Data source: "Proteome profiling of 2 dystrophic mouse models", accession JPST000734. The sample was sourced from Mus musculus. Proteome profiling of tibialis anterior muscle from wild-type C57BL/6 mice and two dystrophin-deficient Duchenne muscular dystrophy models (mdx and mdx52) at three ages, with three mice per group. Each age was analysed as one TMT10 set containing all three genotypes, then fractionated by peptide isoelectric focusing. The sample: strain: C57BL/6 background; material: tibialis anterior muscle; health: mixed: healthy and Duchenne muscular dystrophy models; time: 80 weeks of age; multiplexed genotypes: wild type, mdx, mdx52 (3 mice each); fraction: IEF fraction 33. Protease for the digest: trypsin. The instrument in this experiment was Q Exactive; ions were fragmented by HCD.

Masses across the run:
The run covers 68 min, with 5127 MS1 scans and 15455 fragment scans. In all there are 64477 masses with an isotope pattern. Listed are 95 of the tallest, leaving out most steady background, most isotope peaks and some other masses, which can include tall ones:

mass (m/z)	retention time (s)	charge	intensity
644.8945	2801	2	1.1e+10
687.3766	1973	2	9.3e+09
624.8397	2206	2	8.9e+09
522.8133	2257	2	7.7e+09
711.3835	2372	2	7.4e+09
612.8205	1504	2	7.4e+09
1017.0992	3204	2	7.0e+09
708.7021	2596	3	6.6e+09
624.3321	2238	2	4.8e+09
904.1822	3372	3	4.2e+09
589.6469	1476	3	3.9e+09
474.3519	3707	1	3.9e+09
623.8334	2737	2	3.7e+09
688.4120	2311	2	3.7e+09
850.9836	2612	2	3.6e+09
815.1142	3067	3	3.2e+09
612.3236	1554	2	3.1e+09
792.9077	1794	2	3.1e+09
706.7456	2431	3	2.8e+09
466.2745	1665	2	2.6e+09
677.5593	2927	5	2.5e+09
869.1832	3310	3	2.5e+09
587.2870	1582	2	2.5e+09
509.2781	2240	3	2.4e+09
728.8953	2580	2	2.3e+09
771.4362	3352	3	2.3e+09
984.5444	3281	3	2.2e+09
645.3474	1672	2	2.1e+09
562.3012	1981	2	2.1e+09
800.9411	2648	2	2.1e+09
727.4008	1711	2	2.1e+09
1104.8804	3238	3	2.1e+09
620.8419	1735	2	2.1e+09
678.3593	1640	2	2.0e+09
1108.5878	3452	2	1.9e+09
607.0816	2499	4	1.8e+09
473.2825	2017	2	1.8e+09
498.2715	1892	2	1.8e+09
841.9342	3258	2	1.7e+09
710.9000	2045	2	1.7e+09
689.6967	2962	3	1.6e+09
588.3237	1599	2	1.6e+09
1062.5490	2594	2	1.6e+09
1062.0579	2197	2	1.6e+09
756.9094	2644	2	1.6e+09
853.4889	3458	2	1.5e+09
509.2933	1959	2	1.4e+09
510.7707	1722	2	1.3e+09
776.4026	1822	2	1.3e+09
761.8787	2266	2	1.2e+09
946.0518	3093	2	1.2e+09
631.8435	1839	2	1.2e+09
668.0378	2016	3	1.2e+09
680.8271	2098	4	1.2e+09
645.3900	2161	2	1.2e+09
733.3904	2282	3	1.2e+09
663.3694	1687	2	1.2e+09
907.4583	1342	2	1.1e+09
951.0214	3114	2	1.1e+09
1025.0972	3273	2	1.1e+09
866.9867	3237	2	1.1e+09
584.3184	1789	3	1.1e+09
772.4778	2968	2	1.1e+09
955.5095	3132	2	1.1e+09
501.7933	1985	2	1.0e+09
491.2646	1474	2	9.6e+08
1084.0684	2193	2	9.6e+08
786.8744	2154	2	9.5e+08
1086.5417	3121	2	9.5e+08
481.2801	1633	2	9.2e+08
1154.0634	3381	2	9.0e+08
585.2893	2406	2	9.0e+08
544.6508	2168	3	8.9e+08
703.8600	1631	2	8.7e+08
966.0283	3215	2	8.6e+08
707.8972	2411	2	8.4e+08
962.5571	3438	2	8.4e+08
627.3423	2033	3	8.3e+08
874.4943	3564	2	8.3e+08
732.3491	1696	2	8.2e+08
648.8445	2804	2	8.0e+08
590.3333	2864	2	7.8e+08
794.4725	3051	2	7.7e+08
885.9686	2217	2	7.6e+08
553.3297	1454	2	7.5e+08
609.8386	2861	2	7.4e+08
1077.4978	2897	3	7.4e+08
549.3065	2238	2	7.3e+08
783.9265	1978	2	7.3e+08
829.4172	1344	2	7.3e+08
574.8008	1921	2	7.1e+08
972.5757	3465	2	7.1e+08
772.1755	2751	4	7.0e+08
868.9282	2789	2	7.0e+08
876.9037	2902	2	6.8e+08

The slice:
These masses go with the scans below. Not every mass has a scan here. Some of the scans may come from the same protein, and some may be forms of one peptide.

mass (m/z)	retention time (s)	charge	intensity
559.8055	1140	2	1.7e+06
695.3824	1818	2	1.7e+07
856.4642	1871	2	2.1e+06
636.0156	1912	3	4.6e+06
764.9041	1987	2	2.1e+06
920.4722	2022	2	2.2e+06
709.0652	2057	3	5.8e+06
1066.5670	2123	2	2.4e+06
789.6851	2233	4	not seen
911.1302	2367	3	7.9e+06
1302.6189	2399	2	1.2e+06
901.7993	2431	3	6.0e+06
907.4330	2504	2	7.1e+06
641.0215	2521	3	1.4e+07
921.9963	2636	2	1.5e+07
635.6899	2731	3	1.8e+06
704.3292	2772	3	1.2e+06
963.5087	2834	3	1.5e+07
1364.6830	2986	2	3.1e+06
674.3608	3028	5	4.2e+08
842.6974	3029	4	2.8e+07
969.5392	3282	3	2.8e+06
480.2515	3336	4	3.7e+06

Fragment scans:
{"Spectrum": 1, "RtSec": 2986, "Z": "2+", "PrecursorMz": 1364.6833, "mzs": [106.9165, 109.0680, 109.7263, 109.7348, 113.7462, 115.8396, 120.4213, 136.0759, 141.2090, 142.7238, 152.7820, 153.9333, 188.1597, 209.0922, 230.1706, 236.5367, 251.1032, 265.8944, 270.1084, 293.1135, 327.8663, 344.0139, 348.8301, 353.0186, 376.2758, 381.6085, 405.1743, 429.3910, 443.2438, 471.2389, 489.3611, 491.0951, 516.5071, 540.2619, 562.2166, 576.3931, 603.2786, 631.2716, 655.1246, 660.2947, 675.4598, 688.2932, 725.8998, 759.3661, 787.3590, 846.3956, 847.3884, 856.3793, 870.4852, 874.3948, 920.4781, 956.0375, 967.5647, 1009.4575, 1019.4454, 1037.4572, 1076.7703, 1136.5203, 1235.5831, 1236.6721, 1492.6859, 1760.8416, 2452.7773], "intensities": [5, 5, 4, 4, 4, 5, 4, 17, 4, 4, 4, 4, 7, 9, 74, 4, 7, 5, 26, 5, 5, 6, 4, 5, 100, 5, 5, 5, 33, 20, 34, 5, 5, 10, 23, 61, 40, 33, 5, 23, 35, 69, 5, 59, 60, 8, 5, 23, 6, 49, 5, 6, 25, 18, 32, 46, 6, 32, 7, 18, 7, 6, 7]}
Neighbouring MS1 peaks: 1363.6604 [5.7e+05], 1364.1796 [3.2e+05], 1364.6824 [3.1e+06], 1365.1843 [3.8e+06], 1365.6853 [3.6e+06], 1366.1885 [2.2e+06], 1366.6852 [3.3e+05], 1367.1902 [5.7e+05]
Possible identities:
1) [+229.1629]-D[-18.0106]GSC[+57.0215]GVSYVVQEPGDYEVSIK[+229.1629] (likely, 70%)
2) [+229.1629]-DGS[-18.0106]C[+57.0215]GVSYVVQEPGDYEVSIK[+229.1629] (long shot, 20%)
These differ only in where the modification sits.
Identified fragments under the best match: 376.2758 -> y1+; 489.3611 -> y2+; 576.3931 -> y3+; 675.4598 -> y4+; 967.5647 -> y6+; 1236.6721 -> y9+; 471.2389 -> b3+; 631.2716 -> b4+; 688.2932 -> b5+; 787.3590 -> b6+; 874.3948 -> b7+; 1037.4572 -> b8+; 1136.5203 -> b9+; 1235.5831 -> b10+; 1492.6859 -> b12+; 856.3793 -> b7-H2O+; 1019.4454 -> b8-H2O+; 443.2438 -> a3+; 603.2786 -> a4+; 660.2947 -> a5+; 759.3661 -> a6+; 846.3956 -> a7+; 1009.4575 -> a8+; 251.1032 -> int. SY; 270.1084 -> int. PGD; 293.1135 -> int. YE; 562.2166 -> int. PGDYE; 136.0759 -> imm Y; 230.1706 -> tag ion

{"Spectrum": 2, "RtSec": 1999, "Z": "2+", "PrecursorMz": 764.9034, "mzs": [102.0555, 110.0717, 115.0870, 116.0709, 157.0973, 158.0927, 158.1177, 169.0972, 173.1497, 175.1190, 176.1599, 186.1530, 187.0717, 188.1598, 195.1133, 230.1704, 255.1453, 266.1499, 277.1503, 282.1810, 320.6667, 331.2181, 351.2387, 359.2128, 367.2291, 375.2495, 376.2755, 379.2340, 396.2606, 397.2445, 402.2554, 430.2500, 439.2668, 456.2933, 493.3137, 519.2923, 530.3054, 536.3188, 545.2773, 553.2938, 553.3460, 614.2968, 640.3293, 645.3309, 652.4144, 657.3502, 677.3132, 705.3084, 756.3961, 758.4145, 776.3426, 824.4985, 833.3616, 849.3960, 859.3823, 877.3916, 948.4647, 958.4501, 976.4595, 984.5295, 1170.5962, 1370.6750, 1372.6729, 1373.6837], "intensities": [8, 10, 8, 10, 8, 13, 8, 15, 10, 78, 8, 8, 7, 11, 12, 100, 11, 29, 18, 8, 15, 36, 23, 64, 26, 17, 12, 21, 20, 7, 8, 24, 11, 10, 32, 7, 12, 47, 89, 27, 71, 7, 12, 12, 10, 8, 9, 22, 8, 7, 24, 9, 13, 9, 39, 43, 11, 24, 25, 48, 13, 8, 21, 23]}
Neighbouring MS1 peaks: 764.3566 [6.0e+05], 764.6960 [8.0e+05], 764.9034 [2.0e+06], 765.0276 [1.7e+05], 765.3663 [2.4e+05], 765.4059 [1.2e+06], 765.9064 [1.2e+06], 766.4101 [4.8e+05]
Possible identities:
1) [+229.1629]-EADC[+57.0215]ATVPPAIR (near certain, 99%)
Identified fragments: 175.1190 -> y1+; 456.2933 -> y4+; 553.3460 -> y5+; 652.4144 -> y6+; 824.4985 -> y8+; 984.5295 -> y9+; 1170.5962 -> y11+; 359.2128 -> b1+; 430.2500 -> b2+; 545.2773 -> b3+; 705.3084 -> b4+; 776.3426 -> b5+; 877.3916 -> b6+; 976.4595 -> b7+; 158.0927 -> y1-NH3+; 439.2668 -> y4-NH3+; 536.3188 -> y5-NH3+; 859.3823 -> b6-H2O+; 958.4501 -> b7-H2O+; 331.2181 -> a1+; 402.2554 -> a2+; 677.3132 -> a4+; 849.3960 -> a6+; 948.4647 -> a7+; 756.3961 -> prec-NH3++; 169.0972 -> int. PA; 187.0717 -> int. AD; 195.1133 -> int. PP; 266.1499 -> int. PPA; 282.1810 -> int. PAI; 379.2340 -> int. PPAI; 102.0555 -> imm E; 230.1704 -> tag ion

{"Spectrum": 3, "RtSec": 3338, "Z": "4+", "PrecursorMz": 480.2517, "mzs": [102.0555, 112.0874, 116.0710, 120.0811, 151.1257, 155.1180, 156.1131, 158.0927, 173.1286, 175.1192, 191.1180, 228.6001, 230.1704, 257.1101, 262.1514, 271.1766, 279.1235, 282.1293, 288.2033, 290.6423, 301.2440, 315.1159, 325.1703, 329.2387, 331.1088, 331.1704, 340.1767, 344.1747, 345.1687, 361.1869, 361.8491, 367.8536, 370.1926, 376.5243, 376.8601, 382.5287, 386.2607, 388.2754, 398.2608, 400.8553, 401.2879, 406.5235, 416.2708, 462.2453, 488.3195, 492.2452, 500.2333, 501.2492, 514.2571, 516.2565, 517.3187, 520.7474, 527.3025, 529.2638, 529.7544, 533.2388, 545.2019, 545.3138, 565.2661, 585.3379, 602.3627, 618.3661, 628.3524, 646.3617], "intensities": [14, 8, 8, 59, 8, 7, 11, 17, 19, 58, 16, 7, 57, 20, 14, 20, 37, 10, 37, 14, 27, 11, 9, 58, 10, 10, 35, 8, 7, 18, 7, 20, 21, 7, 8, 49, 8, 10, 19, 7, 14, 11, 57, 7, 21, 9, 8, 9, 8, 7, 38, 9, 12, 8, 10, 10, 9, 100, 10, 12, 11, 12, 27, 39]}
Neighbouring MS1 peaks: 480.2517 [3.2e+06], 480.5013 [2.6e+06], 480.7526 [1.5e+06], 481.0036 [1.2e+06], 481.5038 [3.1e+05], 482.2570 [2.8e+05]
Possible identities:
1) [+229.1629]-VSETVAFTDVNSILR with a calcium ion in place of two protons (+37.947 Da); the site is not settled (very likely, 90%)
Identified fragments: 175.1192 -> y1+; 288.2033 -> y2+; 401.2879 -> y3+; 488.3195 -> y4+; 602.3627 -> y5+; 344.1747 -> y12++++; 329.2387 -> b1+; 416.2708 -> b2+; 545.3138 -> b3+; 646.3617 -> b4+; 158.0927 -> y1-NH3+; 271.1766 -> y2-NH3+; 585.3379 -> y5-NH3+; 398.2608 -> b2-H2O+; 527.3025 -> b3-H2O+; 628.3524 -> b4-H2O+; 301.2440 -> a1+; 388.2754 -> a2+; 517.3187 -> a3+; 618.3661 -> a4+; 102.0555 -> imm E; 112.0874 -> imm R-NH3; 120.0811 -> imm F; 230.1704 -> tag ion

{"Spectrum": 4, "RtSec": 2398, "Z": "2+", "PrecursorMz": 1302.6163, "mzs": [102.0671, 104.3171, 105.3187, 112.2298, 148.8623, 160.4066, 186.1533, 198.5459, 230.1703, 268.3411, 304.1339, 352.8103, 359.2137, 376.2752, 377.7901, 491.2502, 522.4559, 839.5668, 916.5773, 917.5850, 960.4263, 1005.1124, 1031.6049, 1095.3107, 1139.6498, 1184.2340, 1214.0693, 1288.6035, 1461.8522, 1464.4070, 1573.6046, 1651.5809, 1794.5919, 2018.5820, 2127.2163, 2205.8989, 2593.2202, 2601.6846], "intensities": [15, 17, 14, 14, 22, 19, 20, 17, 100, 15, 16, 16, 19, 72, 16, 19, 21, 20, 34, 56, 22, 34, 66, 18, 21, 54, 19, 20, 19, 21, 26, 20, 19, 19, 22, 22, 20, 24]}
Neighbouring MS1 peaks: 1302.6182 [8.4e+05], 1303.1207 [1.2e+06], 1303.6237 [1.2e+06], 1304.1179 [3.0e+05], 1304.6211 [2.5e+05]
Possible identities: no reliable match

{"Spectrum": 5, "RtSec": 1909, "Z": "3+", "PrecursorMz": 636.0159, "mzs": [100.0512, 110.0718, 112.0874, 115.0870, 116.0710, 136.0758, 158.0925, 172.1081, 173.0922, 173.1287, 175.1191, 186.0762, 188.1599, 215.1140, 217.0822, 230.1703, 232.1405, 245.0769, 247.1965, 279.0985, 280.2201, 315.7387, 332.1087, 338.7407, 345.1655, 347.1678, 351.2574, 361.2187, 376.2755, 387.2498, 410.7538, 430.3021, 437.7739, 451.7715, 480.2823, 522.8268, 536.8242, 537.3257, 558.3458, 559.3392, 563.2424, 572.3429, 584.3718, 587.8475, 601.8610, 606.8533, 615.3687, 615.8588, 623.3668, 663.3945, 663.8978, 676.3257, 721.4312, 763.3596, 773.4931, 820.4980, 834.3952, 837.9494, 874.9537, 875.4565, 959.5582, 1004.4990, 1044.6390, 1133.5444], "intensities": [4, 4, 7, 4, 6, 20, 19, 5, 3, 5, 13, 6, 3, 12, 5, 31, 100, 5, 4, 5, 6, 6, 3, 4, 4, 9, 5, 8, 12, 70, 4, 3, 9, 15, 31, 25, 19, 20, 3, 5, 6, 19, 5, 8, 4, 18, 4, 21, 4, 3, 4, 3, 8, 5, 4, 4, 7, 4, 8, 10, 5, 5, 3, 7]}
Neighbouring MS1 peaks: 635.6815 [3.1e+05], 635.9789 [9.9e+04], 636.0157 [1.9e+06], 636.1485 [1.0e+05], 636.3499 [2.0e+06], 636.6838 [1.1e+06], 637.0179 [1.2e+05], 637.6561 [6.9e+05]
Possible identities:
1) [+229.1629]-K[+229.1629]ADEGLASLSEDGR (near certain, 99%)
Identified fragments: 175.1191 -> y1+; 232.1405 -> y2+; 347.1678 -> y3+; 563.2424 -> y5+; 676.3257 -> y6+; 763.3596 -> y7+; 834.3952 -> y8+; 1004.4990 -> y10+; 1133.5444 -> y11+; 773.4931 -> b3+; 387.2498 -> b3++; 451.7715 -> b4++; 959.5582 -> b5+; 480.2823 -> b5++; 536.8242 -> b6++; 572.3429 -> b7++; 615.8588 -> b8++; 837.9494 -> b12++; 158.0925 -> y1-NH3+; 215.1140 -> y2-NH3+; 606.8533 -> b8-H2O++; 663.3945 -> b9-H2O++; 217.0822 -> int. SE; 245.0769 -> int. DE; 332.1087 -> int. SED; 112.0874 -> imm R-NH3; 230.1703 -> tag ion; 537.3257 -> b6++ 13C; 663.8978 -> b9-H2O++ 13C

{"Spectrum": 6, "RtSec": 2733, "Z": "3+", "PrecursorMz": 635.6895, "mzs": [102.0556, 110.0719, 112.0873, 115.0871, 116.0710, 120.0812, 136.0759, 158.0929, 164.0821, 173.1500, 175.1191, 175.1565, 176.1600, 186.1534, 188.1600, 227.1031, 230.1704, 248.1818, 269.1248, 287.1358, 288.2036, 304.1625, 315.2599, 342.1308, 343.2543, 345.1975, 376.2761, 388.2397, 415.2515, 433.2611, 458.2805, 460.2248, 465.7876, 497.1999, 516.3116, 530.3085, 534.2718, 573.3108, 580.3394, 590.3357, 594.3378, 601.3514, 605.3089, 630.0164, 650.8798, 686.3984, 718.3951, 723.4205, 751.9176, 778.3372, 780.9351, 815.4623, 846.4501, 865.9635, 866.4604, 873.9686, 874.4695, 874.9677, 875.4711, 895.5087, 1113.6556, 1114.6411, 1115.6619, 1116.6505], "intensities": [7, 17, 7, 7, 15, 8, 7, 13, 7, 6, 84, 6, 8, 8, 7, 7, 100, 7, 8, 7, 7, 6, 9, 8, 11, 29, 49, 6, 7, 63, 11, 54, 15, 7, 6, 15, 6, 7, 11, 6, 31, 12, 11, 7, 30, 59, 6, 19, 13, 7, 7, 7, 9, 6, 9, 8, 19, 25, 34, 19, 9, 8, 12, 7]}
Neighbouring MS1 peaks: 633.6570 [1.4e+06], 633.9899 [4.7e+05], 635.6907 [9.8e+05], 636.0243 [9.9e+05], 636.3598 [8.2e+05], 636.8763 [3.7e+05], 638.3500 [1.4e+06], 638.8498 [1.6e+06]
Possible identities:
1) [+229.1629]-DDLK[+229.1629]EQLAMVER (near certain, 99%)
Identified fragments: 175.1191 -> y1+; 304.1625 -> y2+; 534.2718 -> y4+; 605.3089 -> y5+; 718.3951 -> y6+; 846.4501 -> y7+; 723.4205 -> y10++; 780.9351 -> y11++; 345.1975 -> b1+; 460.2248 -> b2+; 573.3108 -> b3+; 465.7876 -> b4++; 530.3085 -> b5++; 594.3378 -> b6++; 650.8798 -> b7++; 686.3984 -> b8++; 751.9176 -> b9++; 158.0929 -> y1-NH3+; 287.1358 -> y2-NH3+; 630.0164 -> prec-NH3+++; 102.0556 -> imm E; 112.0873 -> imm R-NH3; 230.1704 -> tag ion

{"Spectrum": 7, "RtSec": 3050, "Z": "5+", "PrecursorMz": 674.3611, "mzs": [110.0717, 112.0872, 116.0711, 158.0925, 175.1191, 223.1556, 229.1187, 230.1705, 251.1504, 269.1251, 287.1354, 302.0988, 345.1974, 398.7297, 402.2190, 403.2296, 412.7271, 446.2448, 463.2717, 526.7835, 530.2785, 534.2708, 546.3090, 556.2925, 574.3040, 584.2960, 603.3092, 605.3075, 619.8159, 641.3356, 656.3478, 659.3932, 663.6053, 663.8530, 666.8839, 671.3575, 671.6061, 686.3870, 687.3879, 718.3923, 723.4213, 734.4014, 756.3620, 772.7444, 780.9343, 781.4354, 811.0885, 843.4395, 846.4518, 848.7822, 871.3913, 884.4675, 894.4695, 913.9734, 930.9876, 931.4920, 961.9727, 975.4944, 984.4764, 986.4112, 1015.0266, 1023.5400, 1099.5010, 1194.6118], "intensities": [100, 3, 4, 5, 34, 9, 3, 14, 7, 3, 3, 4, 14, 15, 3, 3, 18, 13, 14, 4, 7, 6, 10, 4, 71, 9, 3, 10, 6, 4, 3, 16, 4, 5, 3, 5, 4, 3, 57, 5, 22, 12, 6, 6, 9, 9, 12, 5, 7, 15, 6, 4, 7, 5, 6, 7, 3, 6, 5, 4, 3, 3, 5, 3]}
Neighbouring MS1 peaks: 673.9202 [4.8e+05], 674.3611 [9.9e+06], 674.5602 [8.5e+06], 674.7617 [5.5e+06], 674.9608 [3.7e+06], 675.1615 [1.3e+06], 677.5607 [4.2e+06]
Against scan 6, the neutral mass is about 1462.72 Da heavier. The peaks in common include scan 6's b1+, y1+, y4+, y5+, y6+, y7+, y10++ and y11++.
Possible identities:
1) [+229.1629]-DTQLHLDDALRGQDDLK[+229.1629]EQLAMVER (near certain, 99%)
Identified fragments: 175.1191 -> y1+; 403.2296 -> y3+; 534.2708 -> y4+; 605.3075 -> y5+; 718.3923 -> y6+; 846.4518 -> y7+; 975.4944 -> y8+; 666.8839 -> y9++; 723.4213 -> y10++; 780.9343 -> y11++; 930.9876 -> y14++; 734.4014 -> y17+++; 772.7444 -> y18+++; 811.0885 -> y19+++; 848.7822 -> y20+++; 894.4695 -> y21+++; 345.1974 -> b1+; 446.2448 -> b2+; 574.3040 -> b3+; 687.3879 -> b4+; 412.7271 -> b5++; 526.7835 -> b7++; 584.2960 -> b8++; 619.8159 -> b9++; 603.3092 -> b14+++; 961.9727 -> b15++; 158.0925 -> y1-NH3+; 287.1354 -> y2-NH3+; 556.2925 -> b3-H2O+; 546.3090 -> a3+; 659.3932 -> a4+; 223.1556 -> int. LH-CO; 229.1187 -> int. LD; 251.1504 -> int. LH; 302.0988 -> int. DDA; 110.0717 -> imm H; 112.0872 -> imm R-NH3; 230.1705 -> tag ion; 781.4354 -> y11++ 13C; 931.4920 -> y14++ 13C

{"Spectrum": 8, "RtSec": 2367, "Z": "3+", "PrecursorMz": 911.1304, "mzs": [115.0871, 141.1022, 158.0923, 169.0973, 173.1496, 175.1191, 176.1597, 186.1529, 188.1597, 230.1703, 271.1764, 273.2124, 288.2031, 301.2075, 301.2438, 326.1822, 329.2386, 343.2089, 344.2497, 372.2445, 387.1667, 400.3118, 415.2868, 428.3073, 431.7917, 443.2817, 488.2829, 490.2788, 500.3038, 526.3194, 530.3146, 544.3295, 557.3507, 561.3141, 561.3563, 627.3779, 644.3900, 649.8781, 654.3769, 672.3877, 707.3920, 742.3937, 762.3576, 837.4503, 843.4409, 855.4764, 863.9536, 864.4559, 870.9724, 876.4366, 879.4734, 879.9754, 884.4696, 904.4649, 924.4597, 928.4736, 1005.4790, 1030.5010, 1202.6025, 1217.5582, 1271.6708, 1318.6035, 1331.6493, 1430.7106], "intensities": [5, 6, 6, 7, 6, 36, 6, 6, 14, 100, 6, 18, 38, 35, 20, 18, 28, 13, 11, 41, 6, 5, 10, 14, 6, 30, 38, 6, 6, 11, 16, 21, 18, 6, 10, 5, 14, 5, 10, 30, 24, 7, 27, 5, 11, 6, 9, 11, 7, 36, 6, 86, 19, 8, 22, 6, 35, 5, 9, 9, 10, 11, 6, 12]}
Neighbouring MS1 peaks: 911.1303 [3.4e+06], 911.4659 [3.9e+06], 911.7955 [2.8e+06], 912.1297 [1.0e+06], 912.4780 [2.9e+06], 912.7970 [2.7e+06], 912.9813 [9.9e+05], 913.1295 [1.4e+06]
Possible identities:
1) [+229.1629]-AAATQPDGK[+229.1629]DTPDEPW[+31.9898]AFPAR (very likely, 90%)
Identified fragments: 175.1191 -> y1+; 343.2089 -> y3+; 490.2788 -> y4+; 561.3141 -> y5+; 876.4366 -> y7+; 1005.4790 -> y8+; 1217.5582 -> y10+; 1318.6035 -> y11+; 924.4597 -> y14++; 1030.5010 -> y16++; 301.2075 -> b1+; 372.2445 -> b2+; 443.2817 -> b3+; 544.3295 -> b4+; 672.3877 -> b5+; 884.4696 -> b7+; 649.8781 -> b9++; 707.3920 -> b10++; 863.9536 -> b13++; 928.4736 -> b14++; 158.0923 -> y1-NH3+; 326.1822 -> y3-NH3+; 762.3576 -> y6-NH3+; 526.3194 -> b4-H2O+; 654.3769 -> b5-H2O+; 273.2124 -> a1+; 344.2497 -> a2+; 415.2868 -> a3+; 644.3900 -> a5+; 141.1022 -> int. PA-CO; 169.0973 -> int. PA; 387.1667 -> int. PW[+31.9898]A; 530.3146 -> int. DGK[+229.1629]; 742.3937 -> int. PDGK[+229.1629]D; 843.4409 -> int. PDGK[+229.1629]DT; 230.1703 -> tag ion; 864.4559 -> b13++ 13C

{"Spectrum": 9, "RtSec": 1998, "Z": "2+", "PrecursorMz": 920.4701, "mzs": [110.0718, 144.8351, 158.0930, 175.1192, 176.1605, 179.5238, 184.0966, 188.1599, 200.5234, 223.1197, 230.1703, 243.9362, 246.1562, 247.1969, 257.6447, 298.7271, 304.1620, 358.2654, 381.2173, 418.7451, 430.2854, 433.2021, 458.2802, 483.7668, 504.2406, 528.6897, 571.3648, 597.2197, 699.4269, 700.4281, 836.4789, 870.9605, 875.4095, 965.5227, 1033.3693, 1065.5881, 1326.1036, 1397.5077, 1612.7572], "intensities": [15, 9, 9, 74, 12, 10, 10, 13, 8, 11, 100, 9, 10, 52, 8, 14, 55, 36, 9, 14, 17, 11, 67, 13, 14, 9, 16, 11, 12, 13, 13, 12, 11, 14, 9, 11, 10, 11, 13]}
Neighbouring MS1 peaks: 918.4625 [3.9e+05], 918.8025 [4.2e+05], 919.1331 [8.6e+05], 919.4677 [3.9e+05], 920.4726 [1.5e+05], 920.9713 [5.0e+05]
Possible identities:
1) [+229.1629]-K[+100.0160]IQHELEEAEER (toss-up, 45%)
2) [+229.1629]-K[+100.0160]LQHELEEAEER (toss-up, 45%)
The sequence fits with Ile and with Leu.
Identified fragments under the best match: 175.1192 -> y1+; 304.1620 -> y2+; 433.2021 -> y3+; 504.2406 -> y4+; 875.4095 -> y7+; 458.2802 -> b1+; 571.3648 -> b2+; 699.4269 -> b3+; 836.4789 -> b4+; 965.5227 -> b5+; 158.0930 -> y1-NH3+; 430.2854 -> a1+; 110.0718 -> imm H; 230.1703 -> tag ion

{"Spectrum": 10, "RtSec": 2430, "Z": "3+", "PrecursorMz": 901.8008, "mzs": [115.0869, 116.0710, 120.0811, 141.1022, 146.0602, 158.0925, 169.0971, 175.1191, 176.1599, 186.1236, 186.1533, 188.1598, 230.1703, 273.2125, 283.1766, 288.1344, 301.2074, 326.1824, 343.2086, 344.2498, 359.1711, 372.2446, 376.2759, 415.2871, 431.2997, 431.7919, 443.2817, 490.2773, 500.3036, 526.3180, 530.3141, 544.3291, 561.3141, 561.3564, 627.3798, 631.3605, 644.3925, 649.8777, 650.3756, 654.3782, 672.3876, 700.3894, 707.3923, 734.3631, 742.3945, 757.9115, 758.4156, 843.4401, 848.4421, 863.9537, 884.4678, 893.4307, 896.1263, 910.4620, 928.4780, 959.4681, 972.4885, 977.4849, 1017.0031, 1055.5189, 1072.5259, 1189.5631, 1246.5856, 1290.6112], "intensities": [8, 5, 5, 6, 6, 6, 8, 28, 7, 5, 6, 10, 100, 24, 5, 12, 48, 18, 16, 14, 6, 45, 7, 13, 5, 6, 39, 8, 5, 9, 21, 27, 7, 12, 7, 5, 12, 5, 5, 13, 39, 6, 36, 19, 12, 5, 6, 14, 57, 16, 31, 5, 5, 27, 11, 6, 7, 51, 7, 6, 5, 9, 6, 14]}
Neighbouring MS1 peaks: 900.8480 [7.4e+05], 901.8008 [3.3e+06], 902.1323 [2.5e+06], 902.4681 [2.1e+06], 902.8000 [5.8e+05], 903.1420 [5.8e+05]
Compared with scan 8, the neutral mass is about 27.99 Da lighter. Shared peaks include that scan's b9++, b10++, b13++, b14++, y1+, y3+, y4+ and y5+. Moved by the same mass, divided by the ion's charge: scan 8's y7+ to 848.4421, y8+ to 977.4849, y10+ to 1189.5631, y11+ to 1290.6112, y14++ to 910.4620.
Possible identities:
1) [+229.1629]-AAATQPDGK[+229.1629]DTPDEPW[+3.9949]AFPAR (very likely, 90%)
Identified fragments: 175.1191 -> y1+; 343.2086 -> y3+; 490.2773 -> y4+; 561.3141 -> y5+; 848.4421 -> y7+; 977.4849 -> y8+; 1189.5631 -> y10+; 1290.6112 -> y11+; 910.4620 -> y14++; 301.2074 -> b1+; 372.2446 -> b2+; 443.2817 -> b3+; 544.3291 -> b4+; 672.3876 -> b5+; 884.4678 -> b7+; 649.8777 -> b9++; 707.3923 -> b10++; 757.9115 -> b11++; 863.9537 -> b13++; 928.4780 -> b14++; 158.0925 -> y1-NH3+; 326.1824 -> y3-NH3+; 734.3631 -> y6-NH3+; 959.4681 -> y8-H2O+; 526.3180 -> b4-H2O+; 654.3782 -> b5-H2O+; 273.2125 -> a1+; 344.2498 -> a2+; 415.2871 -> a3+; 644.3925 -> a5+; 896.1263 -> prec-NH3+++; 141.1022 -> int. PA-CO; 169.0971 -> int. PA; 288.1344 -> int. PW[+3.9949]; 359.1711 -> int. PW[+3.9949]A; 530.3141 -> int. DGK[+229.1629]; 631.3605 -> int. GK[+229.1629]DT; 742.3945 -> int. PDGK[+229.1629]D; 843.4401 -> int. PDGK[+229.1629]DT; 120.0811 -> imm F; 230.1703 -> tag ion; 650.3756 -> b9++ 13C; 758.4156 -> b11++ 13C

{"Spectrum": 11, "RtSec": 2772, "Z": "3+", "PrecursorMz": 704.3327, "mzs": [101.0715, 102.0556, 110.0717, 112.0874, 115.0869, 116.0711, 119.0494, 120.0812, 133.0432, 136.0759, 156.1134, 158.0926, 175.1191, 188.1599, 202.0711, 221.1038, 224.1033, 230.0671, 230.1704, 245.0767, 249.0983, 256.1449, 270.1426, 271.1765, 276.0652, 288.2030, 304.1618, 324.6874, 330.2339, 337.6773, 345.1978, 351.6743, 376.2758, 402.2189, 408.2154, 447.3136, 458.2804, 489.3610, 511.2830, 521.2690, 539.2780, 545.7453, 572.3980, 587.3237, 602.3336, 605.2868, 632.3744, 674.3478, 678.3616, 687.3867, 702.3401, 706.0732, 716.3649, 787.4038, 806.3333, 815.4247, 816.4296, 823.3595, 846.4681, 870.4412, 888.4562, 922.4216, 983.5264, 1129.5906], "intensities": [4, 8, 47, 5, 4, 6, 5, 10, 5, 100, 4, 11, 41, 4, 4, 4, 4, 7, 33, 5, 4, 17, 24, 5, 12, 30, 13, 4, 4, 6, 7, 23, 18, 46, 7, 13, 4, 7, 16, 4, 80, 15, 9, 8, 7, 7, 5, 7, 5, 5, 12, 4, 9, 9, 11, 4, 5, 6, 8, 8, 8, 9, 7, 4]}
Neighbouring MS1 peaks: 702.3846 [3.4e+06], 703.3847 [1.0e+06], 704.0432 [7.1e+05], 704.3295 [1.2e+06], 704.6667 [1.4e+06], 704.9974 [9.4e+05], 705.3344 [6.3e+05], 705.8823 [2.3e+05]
Possible identities:
1) [+229.1629]-GDHYLC[+57.0215]DVVW[+31.9898]ATEER (very likely, 90%)
Identified fragments: 175.1191 -> y1+; 304.1618 -> y2+; 605.2868 -> y5+; 823.3595 -> y6+; 922.4216 -> y7+; 402.2189 -> b2+; 539.2780 -> b3+; 270.1426 -> b3++; 702.3401 -> b4+; 351.6743 -> b4++; 815.4247 -> b5+; 408.2154 -> b5++; 545.7453 -> b7++; 158.0926 -> y1-NH3+; 806.3333 -> y6-NH3+; 521.2690 -> b3-H2O+; 511.2830 -> a3+; 674.3478 -> a4+; 276.0652 -> int. C[+57.0215]D; 102.0556 -> imm E; 110.0717 -> imm H; 112.0874 -> imm R-NH3; 133.0432 -> imm C(cam); 136.0759 -> imm Y; 230.1704 -> tag ion; 816.4296 -> b5+ 13C

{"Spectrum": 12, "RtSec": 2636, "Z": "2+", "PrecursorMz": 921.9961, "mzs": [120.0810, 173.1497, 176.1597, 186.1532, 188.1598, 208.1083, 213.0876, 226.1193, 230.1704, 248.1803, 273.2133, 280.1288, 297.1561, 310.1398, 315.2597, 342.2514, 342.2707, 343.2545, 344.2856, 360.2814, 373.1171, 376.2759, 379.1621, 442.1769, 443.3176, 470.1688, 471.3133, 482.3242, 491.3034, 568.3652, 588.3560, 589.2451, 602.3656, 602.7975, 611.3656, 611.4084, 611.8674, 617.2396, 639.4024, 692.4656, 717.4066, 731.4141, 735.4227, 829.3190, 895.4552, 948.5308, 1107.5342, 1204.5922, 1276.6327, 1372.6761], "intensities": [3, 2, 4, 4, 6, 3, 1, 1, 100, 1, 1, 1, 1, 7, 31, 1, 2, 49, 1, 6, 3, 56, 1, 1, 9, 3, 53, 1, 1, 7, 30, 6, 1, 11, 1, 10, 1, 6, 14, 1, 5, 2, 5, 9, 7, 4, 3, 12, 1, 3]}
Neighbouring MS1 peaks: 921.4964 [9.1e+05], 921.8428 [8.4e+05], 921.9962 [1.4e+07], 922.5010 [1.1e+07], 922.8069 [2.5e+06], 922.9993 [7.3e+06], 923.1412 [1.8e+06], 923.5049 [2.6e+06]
Possible identities:
1) [+229.1629]-IQPAPPDC[+57.0215]FPDK[+229.1629] (near certain, 99%)
Identified fragments: 376.2759 -> y1+; 491.3034 -> y2+; 588.3560 -> y3+; 735.4227 -> y4+; 895.4552 -> y5+; 1107.5342 -> y7+; 1204.5922 -> y8+; 602.7975 -> y8++; 1372.6761 -> y10+; 343.2545 -> b1+; 471.3133 -> b2+; 568.3652 -> b3+; 639.4024 -> b4+; 948.5308 -> b7+; 717.4066 -> y4-H2O+; 315.2597 -> a1+; 443.3176 -> a2+; 611.4084 -> a4+; 213.0876 -> int. PD; 226.1193 -> int. QP; 297.1561 -> int. QPA; 310.1398 -> int. PPD; 373.1171 -> int. PDC[+57.0215]; 470.1688 -> int. PPDC[+57.0215]; 617.2396 -> int. PPDC[+57.0215]F; 120.0810 -> imm F; 230.1704 -> tag ion

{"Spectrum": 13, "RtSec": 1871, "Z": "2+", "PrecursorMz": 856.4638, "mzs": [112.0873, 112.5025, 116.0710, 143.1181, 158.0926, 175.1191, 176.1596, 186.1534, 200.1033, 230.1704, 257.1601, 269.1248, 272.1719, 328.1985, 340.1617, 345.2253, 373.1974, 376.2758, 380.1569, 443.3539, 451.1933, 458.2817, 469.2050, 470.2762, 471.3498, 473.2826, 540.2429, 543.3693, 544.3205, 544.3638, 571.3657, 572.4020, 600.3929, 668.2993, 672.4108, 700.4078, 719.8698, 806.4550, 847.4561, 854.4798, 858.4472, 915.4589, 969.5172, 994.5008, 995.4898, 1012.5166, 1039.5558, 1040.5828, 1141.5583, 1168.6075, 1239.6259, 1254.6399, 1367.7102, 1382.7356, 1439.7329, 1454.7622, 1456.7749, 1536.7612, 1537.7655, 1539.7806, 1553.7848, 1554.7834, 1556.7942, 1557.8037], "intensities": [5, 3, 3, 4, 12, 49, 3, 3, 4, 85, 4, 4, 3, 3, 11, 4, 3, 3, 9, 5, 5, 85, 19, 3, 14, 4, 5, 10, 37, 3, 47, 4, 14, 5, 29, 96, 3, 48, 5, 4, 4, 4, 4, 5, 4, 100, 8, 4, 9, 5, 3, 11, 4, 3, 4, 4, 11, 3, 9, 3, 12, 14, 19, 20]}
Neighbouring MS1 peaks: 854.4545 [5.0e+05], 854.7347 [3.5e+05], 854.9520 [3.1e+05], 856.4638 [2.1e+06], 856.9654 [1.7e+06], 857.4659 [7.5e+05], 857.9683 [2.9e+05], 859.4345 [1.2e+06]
Possible identities:
1) [+229.1629]-K[+100.0160]LEPGGGAEAQAVR (very likely, 90%)
Identified fragments: 175.1191 -> y1+; 345.2253 -> y3+; 473.2826 -> y4+; 544.3205 -> y5+; 858.4472 -> y9+; 915.4589 -> y10+; 1012.5166 -> y11+; 1141.5583 -> y12+; 1254.6399 -> y13+; 458.2817 -> b1+; 571.3657 -> b2+; 700.4078 -> b3+; 854.4798 -> b5+; 1039.5558 -> b8+; 1168.6075 -> b9+; 1239.6259 -> b10+; 1367.7102 -> b11+; 719.8698 -> b12++; 158.0926 -> y1-NH3+; 257.1601 -> y2-NH3+; 328.1985 -> y3-NH3+; 994.5008 -> y11-H2O+; 995.4898 -> y11-NH3+; 543.3693 -> a2+; 672.4108 -> a3+; 847.4561 -> prec-H2O++; 200.1033 -> int. AQ; 269.1248 -> int. PGGG; 340.1617 -> int. PGGGA; 469.2050 -> int. PGGGAE; 112.0873 -> imm R-NH3; 230.1704 -> tag ion

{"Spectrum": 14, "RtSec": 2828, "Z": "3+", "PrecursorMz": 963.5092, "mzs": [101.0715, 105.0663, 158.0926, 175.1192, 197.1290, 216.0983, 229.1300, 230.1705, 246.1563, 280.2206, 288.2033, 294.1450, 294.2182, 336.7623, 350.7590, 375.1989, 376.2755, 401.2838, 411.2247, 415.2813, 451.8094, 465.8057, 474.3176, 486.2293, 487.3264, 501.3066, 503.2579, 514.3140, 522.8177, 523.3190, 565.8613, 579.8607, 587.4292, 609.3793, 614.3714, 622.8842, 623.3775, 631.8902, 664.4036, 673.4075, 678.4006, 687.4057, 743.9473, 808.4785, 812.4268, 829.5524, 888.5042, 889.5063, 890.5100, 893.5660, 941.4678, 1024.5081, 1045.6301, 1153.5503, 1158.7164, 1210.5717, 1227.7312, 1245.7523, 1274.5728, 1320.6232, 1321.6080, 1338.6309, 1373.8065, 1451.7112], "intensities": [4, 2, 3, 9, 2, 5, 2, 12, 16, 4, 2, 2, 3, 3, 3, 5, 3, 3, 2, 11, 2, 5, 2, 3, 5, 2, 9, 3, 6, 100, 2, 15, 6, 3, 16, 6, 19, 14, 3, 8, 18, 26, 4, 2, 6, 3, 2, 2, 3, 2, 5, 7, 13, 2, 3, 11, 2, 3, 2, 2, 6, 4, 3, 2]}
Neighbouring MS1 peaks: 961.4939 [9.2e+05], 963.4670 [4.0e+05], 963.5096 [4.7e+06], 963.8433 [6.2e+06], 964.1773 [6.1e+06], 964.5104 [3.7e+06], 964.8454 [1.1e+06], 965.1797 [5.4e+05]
Possible identities:
1) [+229.1629]-K[+229.1629]LETDISQIQGEM[+15.9949]ED[-18.0106]IVQEAR (very likely, 85%)
Identified fragments: 175.1192 -> y1+; 246.1563 -> y2+; 375.1989 -> y3+; 503.2579 -> y4+; 812.4268 -> y7+; 941.4678 -> y8+; 1274.5728 -> y11+; 587.4292 -> b1+; 294.2182 -> b1++; 350.7590 -> b2++; 829.5524 -> b3+; 415.2813 -> b3++; 465.8057 -> b4++; 1045.6301 -> b5+; 523.3190 -> b5++; 1158.7164 -> b6+; 579.8607 -> b6++; 1245.7523 -> b7+; 623.3775 -> b7++; 1373.8065 -> b8+; 687.4057 -> b8++; 743.9473 -> b9++; 158.0926 -> y1-NH3+; 229.1300 -> y2-NH3+; 486.2293 -> y4-NH3+; 1024.5081 -> y9-CH4SO+; 1153.5503 -> y10-CH4SO+; 1210.5717 -> y11-CH4SO+; 1338.6309 -> y12-CH4SO+; 1451.7112 -> y13-CH4SO+; 514.3140 -> b5-H2O++; 1227.7312 -> b7-H2O+; 614.3714 -> b7-H2O++; 678.4006 -> b8-H2O++; 216.0983 -> int. SQ; 101.0715 -> imm Q; 230.1705 -> tag ion

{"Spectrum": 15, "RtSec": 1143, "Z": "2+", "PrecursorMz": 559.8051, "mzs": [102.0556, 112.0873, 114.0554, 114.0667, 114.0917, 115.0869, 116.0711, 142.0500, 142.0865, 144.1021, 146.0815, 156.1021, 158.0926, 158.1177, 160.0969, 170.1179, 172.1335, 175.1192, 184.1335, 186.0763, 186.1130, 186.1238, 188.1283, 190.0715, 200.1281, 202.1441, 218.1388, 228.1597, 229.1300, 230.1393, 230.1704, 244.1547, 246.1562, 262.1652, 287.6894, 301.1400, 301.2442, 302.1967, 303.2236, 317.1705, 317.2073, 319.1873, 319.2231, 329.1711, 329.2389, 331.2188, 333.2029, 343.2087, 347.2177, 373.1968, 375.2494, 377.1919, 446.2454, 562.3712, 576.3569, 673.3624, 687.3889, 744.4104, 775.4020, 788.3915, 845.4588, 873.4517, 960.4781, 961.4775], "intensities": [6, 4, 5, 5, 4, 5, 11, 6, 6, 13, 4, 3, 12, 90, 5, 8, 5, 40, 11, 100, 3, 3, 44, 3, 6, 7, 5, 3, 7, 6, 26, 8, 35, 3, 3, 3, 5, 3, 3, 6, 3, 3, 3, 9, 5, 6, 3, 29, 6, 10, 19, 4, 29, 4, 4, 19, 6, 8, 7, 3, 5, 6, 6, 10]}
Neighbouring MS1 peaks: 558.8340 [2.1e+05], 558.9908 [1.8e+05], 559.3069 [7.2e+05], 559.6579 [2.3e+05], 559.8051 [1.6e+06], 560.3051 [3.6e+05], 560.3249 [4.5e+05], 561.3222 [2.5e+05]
Possible identities:
1) [+229.1629]-TDLQGEAR (near certain, 98%)
Identified fragments: 175.1192 -> y1+; 246.1562 -> y2+; 673.3624 -> y6+; 788.3915 -> y7+; 331.2188 -> b1+; 446.2454 -> b2+; 687.3889 -> b4+; 744.4104 -> b5+; 873.4517 -> b6+; 158.0926 -> y1-NH3+; 229.1300 -> y2-NH3+; 303.2236 -> a1+; 845.4588 -> a6+; 102.0556 -> imm E; 112.0873 -> imm R-NH3; 230.1704 -> tag ion

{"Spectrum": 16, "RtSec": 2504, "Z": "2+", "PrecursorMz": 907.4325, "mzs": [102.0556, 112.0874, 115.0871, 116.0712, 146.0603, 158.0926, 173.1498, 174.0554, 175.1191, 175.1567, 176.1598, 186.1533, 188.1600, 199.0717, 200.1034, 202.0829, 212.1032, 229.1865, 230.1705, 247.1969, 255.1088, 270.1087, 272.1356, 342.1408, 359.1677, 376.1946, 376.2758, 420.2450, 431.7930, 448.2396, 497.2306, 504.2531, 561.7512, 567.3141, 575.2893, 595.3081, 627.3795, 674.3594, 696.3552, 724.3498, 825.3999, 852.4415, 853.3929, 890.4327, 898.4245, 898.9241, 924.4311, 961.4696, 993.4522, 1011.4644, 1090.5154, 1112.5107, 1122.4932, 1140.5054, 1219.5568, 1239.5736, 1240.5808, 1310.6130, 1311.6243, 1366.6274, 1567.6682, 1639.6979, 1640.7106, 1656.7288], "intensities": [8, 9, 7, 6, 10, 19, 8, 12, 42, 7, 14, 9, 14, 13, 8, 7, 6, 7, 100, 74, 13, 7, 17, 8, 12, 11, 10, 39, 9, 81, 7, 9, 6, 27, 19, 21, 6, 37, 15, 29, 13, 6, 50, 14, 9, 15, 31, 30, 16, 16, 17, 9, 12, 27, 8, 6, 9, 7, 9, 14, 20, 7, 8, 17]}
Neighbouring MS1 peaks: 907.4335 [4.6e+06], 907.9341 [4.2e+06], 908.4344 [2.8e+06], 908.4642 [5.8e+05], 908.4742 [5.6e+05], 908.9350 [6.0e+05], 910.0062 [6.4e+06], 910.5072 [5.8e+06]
Possible identities:
1) [+229.1629]-W[+31.9898]FEEASEVAQSNR (very likely, 90%)
Identified fragments: 175.1191 -> y1+; 376.1946 -> y3+; 504.2531 -> y4+; 575.2893 -> y5+; 674.3594 -> y6+; 890.4327 -> y8+; 961.4696 -> y9+; 1090.5154 -> y10+; 1219.5568 -> y11+; 1366.6274 -> y12+; 448.2396 -> b1+; 595.3081 -> b2+; 724.3498 -> b3+; 853.3929 -> b4+; 924.4311 -> b5+; 1011.4644 -> b6+; 1140.5054 -> b7+; 1239.5736 -> b8+; 1310.6130 -> b9+; 158.0926 -> y1-NH3+; 272.1356 -> y2-NH3+; 359.1677 -> y3-NH3+; 993.4522 -> b6-H2O+; 1122.4932 -> b7-H2O+; 420.2450 -> a1+; 567.3141 -> a2+; 696.3552 -> a3+; 825.3999 -> a4+; 1112.5107 -> a7+; 898.4245 -> prec-H2O++; 898.9241 -> prec-NH3++; 200.1034 -> int. AQ; 202.0829 -> int. SN; 102.0556 -> imm E; 112.0874 -> imm R-NH3; 230.1705 -> tag ion; 1311.6243 -> b9+ 13C

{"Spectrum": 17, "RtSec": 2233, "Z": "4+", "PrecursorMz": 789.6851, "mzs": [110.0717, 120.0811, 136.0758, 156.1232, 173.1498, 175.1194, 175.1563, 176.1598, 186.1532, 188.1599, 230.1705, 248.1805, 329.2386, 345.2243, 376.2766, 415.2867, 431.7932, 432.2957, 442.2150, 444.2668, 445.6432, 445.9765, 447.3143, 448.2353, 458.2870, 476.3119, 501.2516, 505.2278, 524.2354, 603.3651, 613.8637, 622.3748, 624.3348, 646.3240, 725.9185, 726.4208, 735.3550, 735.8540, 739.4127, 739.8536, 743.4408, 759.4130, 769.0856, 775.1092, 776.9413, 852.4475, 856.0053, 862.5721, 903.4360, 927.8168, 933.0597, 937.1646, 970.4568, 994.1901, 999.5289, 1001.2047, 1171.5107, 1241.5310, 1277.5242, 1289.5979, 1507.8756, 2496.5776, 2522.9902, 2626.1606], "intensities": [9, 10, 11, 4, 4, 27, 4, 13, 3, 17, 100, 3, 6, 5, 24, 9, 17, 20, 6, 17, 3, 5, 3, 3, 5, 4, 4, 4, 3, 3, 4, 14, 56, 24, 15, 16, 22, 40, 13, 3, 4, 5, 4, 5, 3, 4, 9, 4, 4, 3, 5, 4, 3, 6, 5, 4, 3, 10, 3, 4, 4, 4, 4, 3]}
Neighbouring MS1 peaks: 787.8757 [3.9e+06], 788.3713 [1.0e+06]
Possible identities:
1) [+229.1629]-VDSDITNEADGK[+229.1629]PQTFDK[+229.1629]EK[+229.1629] picked at isotope +2 (very likely, 90%)
Identified fragments: 376.2766 -> y1+; 862.5721 -> y3+; 431.7932 -> y3++; 725.9185 -> y8++; 603.3651 -> y9+++; 933.0597 -> y10++; 622.3748 -> y10+++; 329.2386 -> b1+; 444.2668 -> b2+; 646.3240 -> b4+; 759.4130 -> b5+; 1289.5979 -> b10+; 852.4475 -> b12++; 120.0811 -> imm F; 230.1705 -> tag ion; 432.2957 -> y3++ 13C; 726.4208 -> y8++ 13C

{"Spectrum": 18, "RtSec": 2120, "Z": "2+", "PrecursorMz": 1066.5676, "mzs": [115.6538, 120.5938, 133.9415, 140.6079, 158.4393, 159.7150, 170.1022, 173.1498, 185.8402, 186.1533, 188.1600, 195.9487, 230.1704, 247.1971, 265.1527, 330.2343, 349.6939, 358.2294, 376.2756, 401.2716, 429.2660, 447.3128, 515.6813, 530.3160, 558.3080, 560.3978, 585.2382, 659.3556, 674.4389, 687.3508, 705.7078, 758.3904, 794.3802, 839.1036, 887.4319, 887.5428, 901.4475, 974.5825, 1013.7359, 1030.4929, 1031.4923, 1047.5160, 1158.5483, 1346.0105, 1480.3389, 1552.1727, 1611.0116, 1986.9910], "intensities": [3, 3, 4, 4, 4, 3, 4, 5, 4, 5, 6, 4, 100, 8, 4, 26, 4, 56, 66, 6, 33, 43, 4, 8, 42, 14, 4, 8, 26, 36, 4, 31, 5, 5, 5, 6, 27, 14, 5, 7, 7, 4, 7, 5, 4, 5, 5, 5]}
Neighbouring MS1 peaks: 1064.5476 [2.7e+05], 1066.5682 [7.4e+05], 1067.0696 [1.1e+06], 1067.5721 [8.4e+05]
Possible identities:
1) [+229.1629]-QAEEAE[+14.0157]EQSNVNLAK[+229.1629] (toss-up, 60%)
2) [+229.1629]-QAEEAEE[+14.0157]QSNVNLAK[+229.1629] (long shot, 30%)
These differ only in where the modification sits.
Identified fragments under the best match: 376.2756 -> y1+; 447.3128 -> y2+; 560.3978 -> y3+; 674.4389 -> y4+; 887.5428 -> y6+; 974.5825 -> y7+; 358.2294 -> b1+; 429.2660 -> b2+; 558.3080 -> b3+; 687.3508 -> b4+; 758.3904 -> b5+; 901.4475 -> b6+; 1030.4929 -> b7+; 1158.5483 -> b8+; 330.2343 -> a1+; 401.2716 -> a2+; 530.3160 -> a3+; 659.3556 -> a4+; 230.1704 -> tag ion; 1031.4923 -> b7+ 13C

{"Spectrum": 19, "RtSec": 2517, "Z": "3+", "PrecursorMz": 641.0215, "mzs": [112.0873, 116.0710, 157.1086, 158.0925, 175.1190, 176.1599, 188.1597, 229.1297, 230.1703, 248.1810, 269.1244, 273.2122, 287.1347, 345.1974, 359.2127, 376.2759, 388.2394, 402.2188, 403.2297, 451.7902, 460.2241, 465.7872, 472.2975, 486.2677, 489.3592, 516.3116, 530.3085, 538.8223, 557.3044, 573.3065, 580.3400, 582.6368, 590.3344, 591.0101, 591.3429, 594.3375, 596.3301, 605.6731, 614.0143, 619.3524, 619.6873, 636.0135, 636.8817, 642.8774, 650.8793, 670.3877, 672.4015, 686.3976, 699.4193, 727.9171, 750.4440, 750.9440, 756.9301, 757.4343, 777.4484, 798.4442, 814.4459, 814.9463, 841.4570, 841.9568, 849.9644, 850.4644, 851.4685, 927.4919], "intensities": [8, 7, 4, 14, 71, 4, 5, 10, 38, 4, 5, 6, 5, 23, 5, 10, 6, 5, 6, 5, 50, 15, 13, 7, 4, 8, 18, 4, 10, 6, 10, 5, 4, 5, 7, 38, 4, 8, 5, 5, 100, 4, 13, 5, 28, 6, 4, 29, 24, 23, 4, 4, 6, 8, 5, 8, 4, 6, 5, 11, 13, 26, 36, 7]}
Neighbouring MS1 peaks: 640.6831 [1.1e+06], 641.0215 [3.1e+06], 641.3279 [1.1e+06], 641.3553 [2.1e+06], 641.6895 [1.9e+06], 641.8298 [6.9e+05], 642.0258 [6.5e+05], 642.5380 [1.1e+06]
Against scan 6, this peptide measures about 16.00 Da heavier. The peaks in common include scan 6's b2+, b3+, b4++, b5++, b6++, b7++, b8++ and y1+.
Possible identities:
1) [+229.1629]-DDLK[+229.1629]EQLAM[+15.9949]VER (near certain, 99%)
Identified fragments: 175.1190 -> y1+; 403.2297 -> y3+; 345.1974 -> b1+; 460.2241 -> b2+; 573.3065 -> b3+; 465.7872 -> b4++; 530.3085 -> b5++; 594.3375 -> b6++; 650.8793 -> b7++; 686.3976 -> b8++; 157.1086 -> y1-H2O+; 158.0925 -> y1-NH3+; 287.1347 -> y2-NH3+; 486.2677 -> y4-CH4SO+; 557.3044 -> y5-CH4SO+; 670.3877 -> y6-CH4SO+; 798.4442 -> y7-CH4SO+; 927.4919 -> y8-CH4SO+; 619.6873 -> prec-CH4SO+++; 112.0873 -> imm R-NH3; 230.1703 -> tag ion

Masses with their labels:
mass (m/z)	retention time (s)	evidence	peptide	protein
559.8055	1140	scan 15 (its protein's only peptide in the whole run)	[+229.1629]-TDLQGEAR	Smtnl1 (rests on one peptide)
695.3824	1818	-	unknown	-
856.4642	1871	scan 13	[+229.1629]-K[+100.0160]LEPGGGAEAQAVR	Flnc
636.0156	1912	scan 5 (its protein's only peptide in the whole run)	[+229.1629]-K[+229.1629]ADEGLASLSEDGR	Aph1a (rests on one peptide)
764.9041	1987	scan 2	[+229.1629]-EADC[+57.0215]ATVPPAIR	Sdha
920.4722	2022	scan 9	[+229.1629]-K[+100.0160]IQHELEEAEER (I or L uncertain)	Myh4 (or a close relative)
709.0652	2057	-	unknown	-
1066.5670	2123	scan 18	[+229.1629]-QAEEAE[+14.0157]EQSNVNLAK[+229.1629] (site uncertain)	Myh4 (or a close relative)
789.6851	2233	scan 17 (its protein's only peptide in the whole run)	[+229.1629]-VDSDITNEADGK[+229.1629]PQTFDK[+229.1629]EK[+229.1629] picked at isotope +2	Iigp1 (rests on one peptide)
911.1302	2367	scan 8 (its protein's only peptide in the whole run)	[+229.1629]-AAATQPDGK[+229.1629]DTPDEPW[+31.9898]AFPAR	Snd1 (rests on one peptide)
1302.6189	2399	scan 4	unknown	-
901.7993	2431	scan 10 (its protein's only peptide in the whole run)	[+229.1629]-AAATQPDGK[+229.1629]DTPDEPW[+3.9949]AFPAR	Snd1 (rests on one peptide)
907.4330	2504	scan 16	[+229.1629]-W[+31.9898]FEEASEVAQSNR	Dcaf6
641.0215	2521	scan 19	[+229.1629]-DDLK[+229.1629]EQLAM[+15.9949]VER	Myh4
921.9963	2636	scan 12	[+229.1629]-IQPAPPDC[+57.0215]FPDK[+229.1629]	Flnc
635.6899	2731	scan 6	[+229.1629]-DDLK[+229.1629]EQLAMVER	Myh4
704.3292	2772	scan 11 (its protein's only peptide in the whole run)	[+229.1629]-GDHYLC[+57.0215]DVVW[+31.9898]ATEER	Dpp4 (rests on one peptide)
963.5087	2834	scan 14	[+229.1629]-K[+229.1629]LETDISQIQGEM[+15.9949]ED[-18.0106]IVQEAR	Myh4 (or a close relative)
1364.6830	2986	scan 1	[+229.1629]-D[-18.0106]GSC[+57.0215]GVSYVVQEPGDYEVSIK[+229.1629] (site uncertain)	Flnc
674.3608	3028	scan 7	[+229.1629]-DTQLHLDDALRGQDDLK[+229.1629]EQLAMVER	Myh4
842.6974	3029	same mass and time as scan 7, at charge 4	[+229.1629]-DTQLHLDDALRGQDDLK[+229.1629]EQLAMVER	Myh4
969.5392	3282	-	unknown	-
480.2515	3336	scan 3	[+229.1629]-VSETVAFTDVNSILR and a calcium ion in place of two protons (+37.947 Da), position not fixed by the fragments	Eprs1

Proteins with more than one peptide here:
- Scans 1, 12 and 13: 3 peptides of Filamin-C (Flnc, Q8VHX6). These scans cover residues 659-670, 1015-1028 and 2367-2387 of its 2726 residues.
- Scans 6, 7, 9, 14, 18 and 19: 5 peptides of Myosin-4 (Myh4, Q5SX39). These scans cover residues 1656-1680, 1733-1753, 1885-1899 and 1902-1913 of its 1939 residues. 3 of the peptides could also come from a close relative.